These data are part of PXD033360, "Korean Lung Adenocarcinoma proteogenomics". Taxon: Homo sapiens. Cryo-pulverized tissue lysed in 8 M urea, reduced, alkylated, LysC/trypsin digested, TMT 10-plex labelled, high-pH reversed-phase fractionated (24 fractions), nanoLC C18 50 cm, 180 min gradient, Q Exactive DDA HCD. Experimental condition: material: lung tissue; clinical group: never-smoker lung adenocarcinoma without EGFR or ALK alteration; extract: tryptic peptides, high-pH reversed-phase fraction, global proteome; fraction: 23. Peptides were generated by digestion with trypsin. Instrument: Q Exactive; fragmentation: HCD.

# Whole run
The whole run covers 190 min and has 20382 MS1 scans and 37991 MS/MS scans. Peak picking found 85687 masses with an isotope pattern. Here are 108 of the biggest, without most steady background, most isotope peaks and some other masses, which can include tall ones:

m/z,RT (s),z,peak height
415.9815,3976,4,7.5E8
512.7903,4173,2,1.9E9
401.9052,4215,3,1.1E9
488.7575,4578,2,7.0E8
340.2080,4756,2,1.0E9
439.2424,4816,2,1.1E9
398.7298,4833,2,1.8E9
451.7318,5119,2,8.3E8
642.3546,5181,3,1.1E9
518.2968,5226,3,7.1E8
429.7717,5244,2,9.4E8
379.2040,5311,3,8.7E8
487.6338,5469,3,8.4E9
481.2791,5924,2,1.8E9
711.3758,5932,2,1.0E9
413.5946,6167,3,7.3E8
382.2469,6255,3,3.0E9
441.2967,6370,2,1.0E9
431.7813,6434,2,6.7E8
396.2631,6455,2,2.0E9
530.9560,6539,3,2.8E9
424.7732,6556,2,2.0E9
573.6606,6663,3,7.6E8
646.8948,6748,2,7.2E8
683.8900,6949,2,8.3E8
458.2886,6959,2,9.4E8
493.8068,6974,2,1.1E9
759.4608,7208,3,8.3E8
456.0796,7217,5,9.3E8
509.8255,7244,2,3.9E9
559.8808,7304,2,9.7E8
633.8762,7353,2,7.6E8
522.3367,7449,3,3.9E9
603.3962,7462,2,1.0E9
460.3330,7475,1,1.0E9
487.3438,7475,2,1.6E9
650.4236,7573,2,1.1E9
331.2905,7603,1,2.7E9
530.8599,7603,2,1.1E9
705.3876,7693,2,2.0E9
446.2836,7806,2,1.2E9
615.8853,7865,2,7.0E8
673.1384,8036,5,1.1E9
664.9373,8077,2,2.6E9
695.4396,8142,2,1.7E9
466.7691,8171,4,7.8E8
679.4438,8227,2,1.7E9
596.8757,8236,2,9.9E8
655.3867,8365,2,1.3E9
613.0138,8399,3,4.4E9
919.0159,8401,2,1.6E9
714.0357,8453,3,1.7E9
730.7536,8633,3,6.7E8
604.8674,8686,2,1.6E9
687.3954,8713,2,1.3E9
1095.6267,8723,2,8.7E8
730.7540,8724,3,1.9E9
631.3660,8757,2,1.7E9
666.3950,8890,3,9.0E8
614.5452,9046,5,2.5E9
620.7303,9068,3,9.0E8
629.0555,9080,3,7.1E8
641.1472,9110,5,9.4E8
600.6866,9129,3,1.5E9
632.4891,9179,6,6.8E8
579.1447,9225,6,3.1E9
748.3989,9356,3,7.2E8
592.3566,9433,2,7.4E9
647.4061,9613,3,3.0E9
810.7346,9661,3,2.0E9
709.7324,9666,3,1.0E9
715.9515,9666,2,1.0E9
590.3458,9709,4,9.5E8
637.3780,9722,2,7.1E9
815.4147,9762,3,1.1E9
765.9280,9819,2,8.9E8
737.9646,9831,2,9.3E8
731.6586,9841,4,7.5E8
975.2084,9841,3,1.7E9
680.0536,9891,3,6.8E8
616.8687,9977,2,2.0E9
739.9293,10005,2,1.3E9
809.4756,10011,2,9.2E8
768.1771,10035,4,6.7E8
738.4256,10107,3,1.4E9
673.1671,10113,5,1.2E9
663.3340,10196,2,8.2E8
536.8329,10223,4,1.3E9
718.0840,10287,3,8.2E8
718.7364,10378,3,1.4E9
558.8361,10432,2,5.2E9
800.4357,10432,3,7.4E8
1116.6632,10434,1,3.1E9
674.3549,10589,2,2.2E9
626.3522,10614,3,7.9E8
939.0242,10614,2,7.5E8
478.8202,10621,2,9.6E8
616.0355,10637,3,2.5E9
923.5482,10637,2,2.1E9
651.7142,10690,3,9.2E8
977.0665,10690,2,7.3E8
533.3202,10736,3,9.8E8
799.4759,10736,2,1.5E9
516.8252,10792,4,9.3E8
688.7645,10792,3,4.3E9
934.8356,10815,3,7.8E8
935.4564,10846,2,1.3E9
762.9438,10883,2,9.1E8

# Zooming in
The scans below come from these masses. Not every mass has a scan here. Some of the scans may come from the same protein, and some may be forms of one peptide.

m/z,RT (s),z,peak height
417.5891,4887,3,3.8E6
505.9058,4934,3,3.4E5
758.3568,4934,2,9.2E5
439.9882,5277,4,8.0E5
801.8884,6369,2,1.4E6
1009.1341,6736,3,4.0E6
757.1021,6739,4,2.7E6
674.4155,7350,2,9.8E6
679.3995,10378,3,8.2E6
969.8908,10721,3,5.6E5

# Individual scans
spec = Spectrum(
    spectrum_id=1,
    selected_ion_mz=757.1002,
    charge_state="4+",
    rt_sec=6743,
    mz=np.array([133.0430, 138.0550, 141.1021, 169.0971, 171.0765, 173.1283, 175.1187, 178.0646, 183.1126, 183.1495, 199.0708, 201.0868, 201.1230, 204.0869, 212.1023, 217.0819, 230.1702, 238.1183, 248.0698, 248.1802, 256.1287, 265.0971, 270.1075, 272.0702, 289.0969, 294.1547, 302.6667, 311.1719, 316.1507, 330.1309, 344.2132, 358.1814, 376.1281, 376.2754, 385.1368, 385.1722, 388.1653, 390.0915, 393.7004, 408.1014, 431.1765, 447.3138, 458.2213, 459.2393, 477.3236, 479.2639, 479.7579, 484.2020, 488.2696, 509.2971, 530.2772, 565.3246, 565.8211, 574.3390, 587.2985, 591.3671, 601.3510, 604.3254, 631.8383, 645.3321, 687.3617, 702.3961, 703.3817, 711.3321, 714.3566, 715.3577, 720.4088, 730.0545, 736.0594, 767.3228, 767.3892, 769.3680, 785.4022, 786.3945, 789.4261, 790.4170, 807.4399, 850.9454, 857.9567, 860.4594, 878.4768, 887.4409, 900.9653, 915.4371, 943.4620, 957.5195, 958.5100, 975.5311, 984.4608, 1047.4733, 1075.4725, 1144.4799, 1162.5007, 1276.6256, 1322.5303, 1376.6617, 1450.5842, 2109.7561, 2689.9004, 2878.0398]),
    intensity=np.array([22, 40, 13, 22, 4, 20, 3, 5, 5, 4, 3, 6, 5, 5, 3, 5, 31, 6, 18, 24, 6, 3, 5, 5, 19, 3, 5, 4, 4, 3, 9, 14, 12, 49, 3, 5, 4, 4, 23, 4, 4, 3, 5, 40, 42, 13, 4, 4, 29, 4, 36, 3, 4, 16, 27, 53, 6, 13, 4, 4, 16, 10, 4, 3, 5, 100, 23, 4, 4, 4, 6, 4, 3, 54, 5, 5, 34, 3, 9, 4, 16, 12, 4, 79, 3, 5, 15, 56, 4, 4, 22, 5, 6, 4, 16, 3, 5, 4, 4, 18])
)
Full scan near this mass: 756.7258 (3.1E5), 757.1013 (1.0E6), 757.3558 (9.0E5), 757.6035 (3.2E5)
Hits:
1. (tmt)-NDAGQAEC(cam)SC(cam)QVTVDDAPASENTK(tmt) | 0.99
Protein: Myosin light chain kinase, smooth muscle (MYLK, Q15746)
Interpreted peaks:
ion	m/z
imm. C(cam)	133.0430
internal AP-CO	141.1021
internal AP	169.0971
internal VT-CO	173.1283
internal VT-H2O	183.1126
internal SE-H2O	199.0708
internal AE	201.0868
internal VT	201.1230
internal SE	217.0819
intact tag	230.1702
internal PAS-H2O	238.1183
internal C(cam)S	248.0698
internal PAS	256.1287
internal C(cam)Q	289.0969
internal TVD	316.1507
internal VDD	330.1309
b1	344.2132
internal SC(cam)Q	376.1281
y1	376.2754
internal PASE	385.1722
internal C(cam)QV	388.1653
internal C(cam)SC(cam)-H2O	390.0915
internal C(cam)SC(cam)	408.1014
internal TVDD	431.1765
b2	459.2393
y2	477.3236
y7-H2O++	479.2639
y7-NH3++	479.7579
y7++	488.2696
b3	530.2772
y3-NH3	574.3390
b4	587.2985
y3	591.3671
a5	687.3617
y4-H2O	702.3961
y4-NH3	703.3817
b5	715.3577
y4	720.4088
b6-NH3	769.3680
b6	786.3945
y5-H2O	789.4261
y5-NH3	790.4170
y5	807.4399
y6-H2O	860.4594
y6	878.4768
a7	887.4409
b7	915.4371
y7-H2O	957.5195
y7-NH3	958.5100
y7	975.5311
y17-NH3++	1047.4733
b8	1075.4725
b9-H2O	1144.4799
b9	1162.5007
y10	1276.6256
b10	1322.5303
b11	1450.5842

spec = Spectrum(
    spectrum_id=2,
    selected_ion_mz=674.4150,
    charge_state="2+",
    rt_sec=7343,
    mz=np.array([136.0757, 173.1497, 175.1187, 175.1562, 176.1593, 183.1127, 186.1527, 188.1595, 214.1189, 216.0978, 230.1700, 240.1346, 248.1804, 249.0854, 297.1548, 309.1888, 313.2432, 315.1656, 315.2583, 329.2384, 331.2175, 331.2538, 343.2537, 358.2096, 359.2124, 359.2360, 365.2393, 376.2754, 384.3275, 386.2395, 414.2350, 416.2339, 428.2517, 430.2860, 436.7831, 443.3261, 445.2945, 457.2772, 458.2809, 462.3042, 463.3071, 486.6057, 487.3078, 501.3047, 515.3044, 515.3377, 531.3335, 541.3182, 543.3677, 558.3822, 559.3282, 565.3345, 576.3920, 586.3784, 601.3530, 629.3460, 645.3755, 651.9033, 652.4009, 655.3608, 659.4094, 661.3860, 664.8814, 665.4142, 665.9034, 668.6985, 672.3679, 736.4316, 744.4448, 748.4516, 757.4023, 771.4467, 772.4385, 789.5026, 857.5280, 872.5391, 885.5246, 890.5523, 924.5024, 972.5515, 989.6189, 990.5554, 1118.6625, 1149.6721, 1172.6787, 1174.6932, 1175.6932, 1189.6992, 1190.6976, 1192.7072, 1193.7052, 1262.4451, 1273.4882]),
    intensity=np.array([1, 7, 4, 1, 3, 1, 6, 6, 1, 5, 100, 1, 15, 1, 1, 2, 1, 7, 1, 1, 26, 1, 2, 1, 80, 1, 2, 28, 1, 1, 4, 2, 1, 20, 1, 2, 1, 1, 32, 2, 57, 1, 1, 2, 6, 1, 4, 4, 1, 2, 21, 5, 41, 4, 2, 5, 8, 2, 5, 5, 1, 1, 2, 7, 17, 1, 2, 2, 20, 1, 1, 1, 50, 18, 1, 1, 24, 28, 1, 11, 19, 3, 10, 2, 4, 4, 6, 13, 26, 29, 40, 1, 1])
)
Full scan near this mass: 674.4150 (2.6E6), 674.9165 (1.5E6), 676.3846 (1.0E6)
Hits:
1. (tmt)-EVTNVISK(tmt) | 0.98
Protein: Myosin light chain kinase, smooth muscle (MYLK, Q15746)
Interpreted peaks:
ion	m/z
internal NV	214.1189
internal TN	216.0978
intact tag	230.1700
internal VTN-H2O	297.1548
internal VTN	315.1656
a1	331.2175
b1	359.2124
y1	376.2754
internal VTNV	414.2350
internal TNVI	428.2517
a2	430.2860
y2-H2O	445.2945
b2	458.2809
y2	463.3071
a3	531.3335
b3-H2O	541.3182
y3-H2O	558.3822
b3	559.3282
y3	576.3920
b4-H2O	655.3608
precursor-H2O++	665.4142
precursor-NH3++	665.9034
a5	744.4448
b5	772.4385
y5	789.5026
a6	857.5280
y6-H2O	872.5391
b6	885.5246
y6	890.5523
b7	972.5515
y7	989.6189

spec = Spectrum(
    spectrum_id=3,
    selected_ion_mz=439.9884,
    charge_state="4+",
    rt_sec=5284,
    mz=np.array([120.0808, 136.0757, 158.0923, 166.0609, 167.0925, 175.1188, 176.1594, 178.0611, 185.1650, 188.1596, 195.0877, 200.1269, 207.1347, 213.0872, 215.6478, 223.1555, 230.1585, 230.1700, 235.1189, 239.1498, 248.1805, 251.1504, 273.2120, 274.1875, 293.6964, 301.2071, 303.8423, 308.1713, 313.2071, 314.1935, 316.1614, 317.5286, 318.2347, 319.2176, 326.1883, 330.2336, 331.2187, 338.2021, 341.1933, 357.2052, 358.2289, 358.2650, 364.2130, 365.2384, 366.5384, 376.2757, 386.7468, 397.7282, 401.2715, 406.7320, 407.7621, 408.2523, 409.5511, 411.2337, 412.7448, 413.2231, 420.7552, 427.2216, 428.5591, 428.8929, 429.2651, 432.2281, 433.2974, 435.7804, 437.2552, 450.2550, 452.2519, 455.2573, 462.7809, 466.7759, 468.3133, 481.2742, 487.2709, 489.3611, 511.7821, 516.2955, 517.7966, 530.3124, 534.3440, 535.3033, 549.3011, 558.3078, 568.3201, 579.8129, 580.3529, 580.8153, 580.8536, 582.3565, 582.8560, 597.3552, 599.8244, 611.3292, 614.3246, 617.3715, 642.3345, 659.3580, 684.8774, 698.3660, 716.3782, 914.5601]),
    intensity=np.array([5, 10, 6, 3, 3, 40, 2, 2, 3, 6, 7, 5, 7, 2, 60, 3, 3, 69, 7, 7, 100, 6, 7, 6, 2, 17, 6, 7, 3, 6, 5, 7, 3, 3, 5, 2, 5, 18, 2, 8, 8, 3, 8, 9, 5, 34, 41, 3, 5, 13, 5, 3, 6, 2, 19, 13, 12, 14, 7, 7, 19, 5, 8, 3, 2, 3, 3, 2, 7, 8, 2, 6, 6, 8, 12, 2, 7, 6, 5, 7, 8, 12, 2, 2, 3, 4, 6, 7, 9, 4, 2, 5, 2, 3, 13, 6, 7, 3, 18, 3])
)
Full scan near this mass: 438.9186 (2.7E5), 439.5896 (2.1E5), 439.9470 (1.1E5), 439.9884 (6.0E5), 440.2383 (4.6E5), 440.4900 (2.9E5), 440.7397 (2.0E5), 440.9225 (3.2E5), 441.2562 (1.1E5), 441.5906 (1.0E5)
Hits:
1. (tmt)-AQETGHLVM(ox)DVRR | 0.99
Protein: LIM domain only protein 7 (LMO7, Q8WWI1)
Interpreted peaks:
ion	m/z
y1-NH3	158.0923
y1	175.1188
y3-NH3++	207.1347
y3++	215.6478
intact tag	230.1700
a1	273.2120
b1	301.2071
internal GHL	308.1713
y2-H2O	313.2071
y2-NH3	314.1935
y2	331.2187
a2	401.2715
b6++	427.2216
b2	429.2651
a3	530.3124
b3	558.3078
b4-NH3	642.3345
b4	659.3580
b5-H2O	698.3660
b5	716.3782

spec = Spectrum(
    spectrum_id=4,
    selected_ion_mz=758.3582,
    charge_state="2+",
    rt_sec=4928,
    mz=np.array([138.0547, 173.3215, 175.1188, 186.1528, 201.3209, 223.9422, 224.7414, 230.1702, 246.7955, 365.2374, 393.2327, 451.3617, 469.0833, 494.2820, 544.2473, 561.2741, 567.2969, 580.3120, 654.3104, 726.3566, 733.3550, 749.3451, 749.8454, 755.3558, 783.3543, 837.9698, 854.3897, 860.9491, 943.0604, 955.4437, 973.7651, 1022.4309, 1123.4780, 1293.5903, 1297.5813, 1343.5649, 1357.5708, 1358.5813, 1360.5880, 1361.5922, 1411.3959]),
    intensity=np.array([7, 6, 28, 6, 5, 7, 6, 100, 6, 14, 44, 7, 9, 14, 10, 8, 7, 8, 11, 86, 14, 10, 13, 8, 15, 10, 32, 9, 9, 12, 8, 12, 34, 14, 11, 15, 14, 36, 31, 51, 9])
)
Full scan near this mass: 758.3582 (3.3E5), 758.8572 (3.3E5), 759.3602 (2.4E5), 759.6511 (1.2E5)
Hits:
1. (tmt)-YTC(cam)EATNGSGAR | 0.99
Protein: Myosin light chain kinase, smooth muscle (MYLK, Q15746)
Interpreted peaks:
ion	m/z
y1	175.1188
intact tag	230.1702
a1	365.2374
b1	393.2327
b2	494.2820
y6-NH3	544.2473
y6	561.2741
b3	654.3104
y8	733.3550
precursor-H2O++	749.3451
precursor-NH3++	749.8454
a4	755.3558
b4	783.3543
b5	854.3897
b6	955.4437
y10	1022.4309
y11	1123.4780

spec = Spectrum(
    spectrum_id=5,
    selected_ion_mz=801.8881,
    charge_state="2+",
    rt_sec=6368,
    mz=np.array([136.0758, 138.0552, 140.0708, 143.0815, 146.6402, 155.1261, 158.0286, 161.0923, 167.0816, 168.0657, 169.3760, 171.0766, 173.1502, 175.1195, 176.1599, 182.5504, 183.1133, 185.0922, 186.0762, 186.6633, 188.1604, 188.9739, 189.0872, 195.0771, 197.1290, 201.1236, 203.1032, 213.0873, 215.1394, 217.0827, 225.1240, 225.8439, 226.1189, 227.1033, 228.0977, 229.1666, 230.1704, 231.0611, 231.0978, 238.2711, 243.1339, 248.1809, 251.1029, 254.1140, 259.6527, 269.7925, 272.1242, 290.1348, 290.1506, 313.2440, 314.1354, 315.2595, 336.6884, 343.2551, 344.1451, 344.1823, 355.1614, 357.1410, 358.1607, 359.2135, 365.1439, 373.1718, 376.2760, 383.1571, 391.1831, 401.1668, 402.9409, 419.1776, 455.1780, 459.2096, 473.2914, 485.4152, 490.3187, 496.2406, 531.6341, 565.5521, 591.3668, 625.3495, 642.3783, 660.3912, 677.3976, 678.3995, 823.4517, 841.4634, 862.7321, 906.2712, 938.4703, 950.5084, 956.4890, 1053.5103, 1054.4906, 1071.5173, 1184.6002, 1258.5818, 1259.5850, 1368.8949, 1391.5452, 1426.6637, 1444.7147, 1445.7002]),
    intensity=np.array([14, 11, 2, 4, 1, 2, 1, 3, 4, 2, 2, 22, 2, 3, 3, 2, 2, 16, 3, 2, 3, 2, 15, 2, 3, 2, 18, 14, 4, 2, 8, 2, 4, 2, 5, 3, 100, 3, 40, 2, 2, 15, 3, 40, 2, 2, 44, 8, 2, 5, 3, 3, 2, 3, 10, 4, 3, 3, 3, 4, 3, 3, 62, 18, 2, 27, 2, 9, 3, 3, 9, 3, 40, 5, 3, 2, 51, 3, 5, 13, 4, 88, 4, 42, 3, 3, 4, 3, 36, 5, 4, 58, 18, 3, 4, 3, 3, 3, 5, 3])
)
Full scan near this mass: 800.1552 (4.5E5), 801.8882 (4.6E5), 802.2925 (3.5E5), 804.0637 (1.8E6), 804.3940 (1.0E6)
Hits:
1. STTELDDYSTNK(tmt) | 0.99
Protein: LIM domain only protein 7 (LMO7, Q8WWI1)
Interpreted peaks:
ion	m/z
imm. Y	136.0758
a2	161.0923
b2-H2O	171.0766
internal TT-H2O	185.0922
b2	189.0872
internal TT	203.1032
internal TE-H2O	213.0873
internal EL-CO	215.1394
internal EL-H2O	225.1240
intact tag	230.1704
internal DD	231.0611
internal TE	231.0978
internal EL	243.1339
internal YS	251.1029
b3-H2O	272.1242
b3	290.1348
internal LDD	344.1451
internal TEL	344.1823
internal ELD	358.1607
y1	376.2760
a4	391.1831
b4-H2O	401.1668
b4	419.1776
internal TELD	459.2096
y2-NH3	473.2914
y2	490.3187
y3	591.3668
y4-H2O	660.3912
y4	678.3995
y5-H2O	823.4517
y5	841.4634
y6-H2O	938.4703
y6	956.4890
y7-H2O	1053.5103
y7-NH3	1054.4906
y7	1071.5173
y8	1184.6002

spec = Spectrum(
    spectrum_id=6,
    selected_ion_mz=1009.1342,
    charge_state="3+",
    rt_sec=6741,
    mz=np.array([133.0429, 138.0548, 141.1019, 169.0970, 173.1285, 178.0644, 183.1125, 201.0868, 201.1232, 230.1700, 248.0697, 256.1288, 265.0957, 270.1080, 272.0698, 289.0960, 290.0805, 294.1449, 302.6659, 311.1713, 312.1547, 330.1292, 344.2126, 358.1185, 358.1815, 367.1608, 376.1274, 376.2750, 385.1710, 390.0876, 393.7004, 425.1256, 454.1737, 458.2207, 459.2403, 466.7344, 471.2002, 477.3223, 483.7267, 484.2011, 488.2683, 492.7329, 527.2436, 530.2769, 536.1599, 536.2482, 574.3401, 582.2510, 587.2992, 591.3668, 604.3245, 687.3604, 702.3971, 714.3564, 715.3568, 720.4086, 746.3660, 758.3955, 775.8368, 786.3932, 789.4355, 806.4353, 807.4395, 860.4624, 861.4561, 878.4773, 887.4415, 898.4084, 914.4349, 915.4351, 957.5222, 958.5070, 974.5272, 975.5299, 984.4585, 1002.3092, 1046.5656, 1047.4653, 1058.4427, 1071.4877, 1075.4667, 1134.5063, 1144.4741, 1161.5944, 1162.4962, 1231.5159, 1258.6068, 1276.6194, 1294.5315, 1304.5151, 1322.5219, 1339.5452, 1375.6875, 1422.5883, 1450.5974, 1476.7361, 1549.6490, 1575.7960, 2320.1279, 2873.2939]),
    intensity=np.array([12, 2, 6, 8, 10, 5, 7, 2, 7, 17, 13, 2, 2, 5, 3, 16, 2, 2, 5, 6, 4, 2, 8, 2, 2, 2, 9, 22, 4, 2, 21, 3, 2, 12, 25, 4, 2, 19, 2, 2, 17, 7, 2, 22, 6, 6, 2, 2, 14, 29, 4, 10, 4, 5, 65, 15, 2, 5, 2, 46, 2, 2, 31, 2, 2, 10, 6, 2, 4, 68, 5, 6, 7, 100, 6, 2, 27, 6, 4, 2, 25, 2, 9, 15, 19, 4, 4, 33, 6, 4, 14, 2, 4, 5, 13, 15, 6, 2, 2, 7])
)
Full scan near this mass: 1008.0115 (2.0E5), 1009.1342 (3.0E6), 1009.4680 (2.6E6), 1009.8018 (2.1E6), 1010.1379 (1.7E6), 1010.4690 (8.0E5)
Same neutral mass as scan 1, at another charge and at about the same time. The peaks in common include that scan's y2, y3, y4, y5, y6, y7, y7++ and y10.
Hits:
1. (tmt)-NDAGQAEC(cam)SC(cam)QVTVDDAPASENTK(tmt) | 0.99
Protein: Myosin light chain kinase, smooth muscle (MYLK, Q15746)
Interpreted peaks:
ion	m/z
imm. C(cam)	133.0429
internal AP-CO	141.1019
internal AP	169.0970
internal VT-CO	173.1285
internal VT-H2O	183.1125
internal AE	201.0868
internal VT	201.1232
intact tag	230.1700
internal C(cam)S	248.0697
internal PAS	256.1288
internal EC(cam)-H2O	272.0698
internal C(cam)Q	289.0960
internal EC(cam)	290.0805
internal VDD	330.1292
b1	344.2126
internal SC(cam)Q-H2O	358.1185
internal SC(cam)Q	376.1274
y1	376.2750
internal PASE	385.1710
b2	459.2403
y2	477.3223
y7++	488.2683
b3	530.2769
internal C(cam)SC(cam)Q	536.1599
y3-NH3	574.3401
b4	587.2992
y3	591.3668
a5	687.3604
y4-H2O	702.3971
b5	715.3568
y4	720.4086
a6	758.3955
b6	786.3932
y5-H2O	789.4355
y5	807.4395
y6-H2O	860.4624
y6-NH3	861.4561
y6	878.4773
a7	887.4415
b7-NH3	898.4084
b7	915.4351
y7-H2O	957.5222
y7-NH3	958.5070
y7	975.5299
y8	1046.5656
y17-NH3++	1047.4653
b8-NH3	1058.4427
b8	1075.4667
a9	1134.5063
y9	1161.5944
b9	1162.4962
y10-H2O	1258.6068
y10	1276.6194
a10	1294.5315
b10-H2O	1304.5151
b10	1322.5219
y11	1375.6875
a11	1422.5883
b11	1450.5974
y12	1476.7361
b12	1549.6490
y13	1575.7960

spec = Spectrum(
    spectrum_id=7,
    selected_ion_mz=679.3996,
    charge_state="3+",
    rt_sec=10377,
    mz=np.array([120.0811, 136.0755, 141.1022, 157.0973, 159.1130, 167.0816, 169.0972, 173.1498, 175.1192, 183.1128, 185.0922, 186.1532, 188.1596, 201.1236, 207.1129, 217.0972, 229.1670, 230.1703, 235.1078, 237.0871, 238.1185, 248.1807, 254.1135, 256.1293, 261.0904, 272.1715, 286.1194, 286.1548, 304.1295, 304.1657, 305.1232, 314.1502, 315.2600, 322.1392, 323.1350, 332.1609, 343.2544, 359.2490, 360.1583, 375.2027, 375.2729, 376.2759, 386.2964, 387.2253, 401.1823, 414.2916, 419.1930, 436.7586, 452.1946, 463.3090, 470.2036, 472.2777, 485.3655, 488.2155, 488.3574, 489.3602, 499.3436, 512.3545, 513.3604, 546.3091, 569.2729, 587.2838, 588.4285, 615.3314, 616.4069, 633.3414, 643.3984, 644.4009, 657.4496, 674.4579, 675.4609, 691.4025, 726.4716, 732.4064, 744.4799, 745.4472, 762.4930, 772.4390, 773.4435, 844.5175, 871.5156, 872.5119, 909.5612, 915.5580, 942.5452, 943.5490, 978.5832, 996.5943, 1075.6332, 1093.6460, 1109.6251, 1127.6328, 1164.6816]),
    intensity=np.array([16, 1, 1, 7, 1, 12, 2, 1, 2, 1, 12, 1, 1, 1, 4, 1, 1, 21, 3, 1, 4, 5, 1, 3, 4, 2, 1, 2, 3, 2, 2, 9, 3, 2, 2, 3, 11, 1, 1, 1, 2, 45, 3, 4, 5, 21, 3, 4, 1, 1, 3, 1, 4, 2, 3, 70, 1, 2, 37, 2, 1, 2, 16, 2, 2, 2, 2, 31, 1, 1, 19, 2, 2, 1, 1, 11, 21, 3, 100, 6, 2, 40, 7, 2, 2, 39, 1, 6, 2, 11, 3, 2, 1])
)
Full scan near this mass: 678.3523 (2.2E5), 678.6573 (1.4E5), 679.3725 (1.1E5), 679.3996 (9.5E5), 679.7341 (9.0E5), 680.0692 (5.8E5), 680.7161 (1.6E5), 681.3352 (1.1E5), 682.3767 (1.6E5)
Hits:
1. (tmt)-LAVMEVAPSFSSVLK(tmt) | 0.99
Protein: Myosin light chain kinase, smooth muscle (MYLK, Q15746)
Interpreted peaks:
ion	m/z
imm. F	120.0811
internal AP-CO	141.1022
internal PS-CO	157.0973
internal PS-H2O	167.0816
internal AP	169.0972
internal PS	185.0922
internal SF-CO	207.1129
internal SF-H2O	217.0972
intact tag	230.1703
internal SF	235.1078
internal APS-H2O	238.1185
internal APS	256.1293
internal ME	261.0904
internal SFS-H2O	304.1295
internal PSF-H2O	314.1502
a1	315.2600
internal SFS	322.1392
internal PSF	332.1609
b1	343.2544
y1-NH3	359.2490
internal VME	360.1583
y1	376.2759
a2	386.2964
internal SSVL	387.2253
b2	414.2916
internal PSFS	419.1930
a3	485.3655
y2	489.3602
b3	513.3604
y3	588.4285
a4	616.4069
b4	644.4009
y4-H2O	657.4496
y4	675.4609
y5-H2O	744.4799
a5	745.4472
y5	762.4930
b5	773.4435
a6	844.5175
b6	872.5119
y6	909.5612
a7	915.5580
b7	943.5490
y7-H2O	978.5832
y7	996.5943
y8-H2O	1075.6332
y8	1093.6460
b9-H2O	1109.6251
b9	1127.6328
y9	1164.6816

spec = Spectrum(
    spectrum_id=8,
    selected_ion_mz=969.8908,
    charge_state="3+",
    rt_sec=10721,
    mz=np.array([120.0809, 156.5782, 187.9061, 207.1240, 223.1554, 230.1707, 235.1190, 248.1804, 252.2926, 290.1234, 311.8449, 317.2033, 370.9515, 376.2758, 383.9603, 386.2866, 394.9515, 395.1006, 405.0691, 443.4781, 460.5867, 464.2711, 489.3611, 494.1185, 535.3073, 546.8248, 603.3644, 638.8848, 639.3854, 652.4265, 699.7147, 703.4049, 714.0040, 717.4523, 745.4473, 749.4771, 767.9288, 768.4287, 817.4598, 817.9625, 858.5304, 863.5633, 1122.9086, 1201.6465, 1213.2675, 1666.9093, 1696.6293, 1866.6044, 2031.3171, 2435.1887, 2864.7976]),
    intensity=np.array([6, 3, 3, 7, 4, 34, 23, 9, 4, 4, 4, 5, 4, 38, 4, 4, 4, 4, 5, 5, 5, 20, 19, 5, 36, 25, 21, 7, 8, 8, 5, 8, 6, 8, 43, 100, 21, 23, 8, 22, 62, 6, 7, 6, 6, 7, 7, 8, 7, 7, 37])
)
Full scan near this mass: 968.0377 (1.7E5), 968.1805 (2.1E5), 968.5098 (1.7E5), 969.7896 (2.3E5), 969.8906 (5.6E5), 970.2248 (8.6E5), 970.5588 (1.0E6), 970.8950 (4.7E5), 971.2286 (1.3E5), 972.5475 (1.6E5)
Hits:
1. (tmt)-SFAPILPHLAEEVFQHIPYIK(tmt) | 0.99
Protein: Isoleucine--tRNA ligase, mitochondrial (IARS2, Q9NSE4)
Interpreted peaks:
ion	m/z
imm. F	120.0809
internal PH-CO	207.1240
intact tag	230.1707
internal PH	235.1190
b1	317.2033
y1	376.2758
b2	464.2711
y2	489.3611
b3	535.3073
b8++	546.8248
b9++	603.3644
b10++	638.8848
b10++ M+1	639.3854
y3	652.4265
b11++	703.4049
a5	717.4523
b5	745.4473
y4	749.4771
b12++	767.9288
b12++ M+1	768.4287
b13++	817.4598
b6	858.5304
b19-NH3++	1201.6465

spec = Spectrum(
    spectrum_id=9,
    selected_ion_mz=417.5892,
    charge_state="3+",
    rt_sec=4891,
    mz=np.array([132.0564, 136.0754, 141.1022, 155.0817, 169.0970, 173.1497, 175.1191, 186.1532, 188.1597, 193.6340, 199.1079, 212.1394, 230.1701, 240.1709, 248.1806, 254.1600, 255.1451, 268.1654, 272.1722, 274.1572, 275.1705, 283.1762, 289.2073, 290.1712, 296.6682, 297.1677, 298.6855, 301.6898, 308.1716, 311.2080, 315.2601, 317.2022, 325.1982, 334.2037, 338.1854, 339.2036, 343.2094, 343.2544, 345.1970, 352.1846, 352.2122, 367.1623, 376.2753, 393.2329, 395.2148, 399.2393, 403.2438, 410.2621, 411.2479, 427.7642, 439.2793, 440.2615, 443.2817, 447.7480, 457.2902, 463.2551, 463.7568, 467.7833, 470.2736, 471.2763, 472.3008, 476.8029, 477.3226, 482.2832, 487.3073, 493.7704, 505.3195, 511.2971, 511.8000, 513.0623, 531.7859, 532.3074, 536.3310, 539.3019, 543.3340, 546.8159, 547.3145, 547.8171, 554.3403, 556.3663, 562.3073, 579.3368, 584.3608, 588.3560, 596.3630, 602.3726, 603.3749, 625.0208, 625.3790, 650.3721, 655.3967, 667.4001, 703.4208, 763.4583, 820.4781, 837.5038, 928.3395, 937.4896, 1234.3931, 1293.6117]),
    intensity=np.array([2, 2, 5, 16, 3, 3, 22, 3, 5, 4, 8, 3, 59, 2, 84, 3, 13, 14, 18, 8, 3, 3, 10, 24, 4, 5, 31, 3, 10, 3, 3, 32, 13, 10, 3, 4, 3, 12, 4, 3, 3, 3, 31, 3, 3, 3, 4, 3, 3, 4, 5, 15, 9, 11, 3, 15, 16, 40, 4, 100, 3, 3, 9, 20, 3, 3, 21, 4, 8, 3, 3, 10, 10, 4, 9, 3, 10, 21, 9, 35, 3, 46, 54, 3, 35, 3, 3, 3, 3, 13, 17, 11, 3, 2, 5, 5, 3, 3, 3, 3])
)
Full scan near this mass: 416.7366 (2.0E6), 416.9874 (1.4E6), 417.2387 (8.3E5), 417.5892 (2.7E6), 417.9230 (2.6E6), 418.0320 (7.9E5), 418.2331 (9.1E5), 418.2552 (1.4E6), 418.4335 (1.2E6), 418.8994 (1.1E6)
Hits:
1. (tmt)-SPGLAPARPR | 0.99
Protein: Epidermal growth factor-like protein 7 (EGFL7, Q9UHF1)
Interpreted peaks:
ion	m/z
internal AP-CO	141.1022
internal PG	155.0817
internal AP	169.0970
y1	175.1191
intact tag	230.1701
y2-H2O	254.1600
y2-NH3	255.1451
internal PGL	268.1654
y2	272.1722
a1	289.2073
y5-NH3++	290.1712
y5++	298.6855
b1	317.2022
internal PAR	325.1982
y6++	334.2037
internal PGLA	339.2036
y3-H2O	410.2621
y3-NH3	411.2479
a3	443.2817
y9++	467.7833
b3	471.2763
y4-NH3	482.2832
a4	556.3663
y5-NH3	579.3368
b4	584.3608
y5	596.3630
y6-NH3	650.3721
b5	655.3967
y6	667.4001
y7-NH3	763.4583
y8-NH3	820.4781
y8	837.5038

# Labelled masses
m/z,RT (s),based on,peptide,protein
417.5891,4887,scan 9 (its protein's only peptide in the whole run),(tmt)-SPGLAPARPR,EGFL7 (rests on one peptide)
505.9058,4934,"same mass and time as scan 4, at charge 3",(tmt)-YTC(cam)EATNGSGAR,MYLK
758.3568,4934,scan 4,(tmt)-YTC(cam)EATNGSGAR,MYLK
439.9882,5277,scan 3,(tmt)-AQETGHLVM(ox)DVRR,LMO7
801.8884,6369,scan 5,STTELDDYSTNK(tmt),LMO7
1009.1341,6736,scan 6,(tmt)-NDAGQAEC(cam)SC(cam)QVTVDDAPASENTK(tmt),MYLK
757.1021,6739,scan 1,(tmt)-NDAGQAEC(cam)SC(cam)QVTVDDAPASENTK(tmt),MYLK
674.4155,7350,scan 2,(tmt)-EVTNVISK(tmt),MYLK
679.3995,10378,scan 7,(tmt)-LAVMEVAPSFSSVLK(tmt),MYLK
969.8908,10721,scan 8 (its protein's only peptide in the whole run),(tmt)-SFAPILPHLAEEVFQHIPYIK(tmt),IARS2 (rests on one peptide)

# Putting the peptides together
- Scans 1, 2, 4, 6 and 7: 4 peptides of Myosin light chain kinase, smooth muscle (MYLK, Q15746). These scans cover residues 104-115, 274-281, 507-521 and 1174-1197 of its 1914 residues.
- Scans 3 and 5: 2 peptides of LIM domain only protein 7 (LMO7, Q8WWI1). These scans cover residues 1111-1123 and 1423-1434 of its 1683 residues.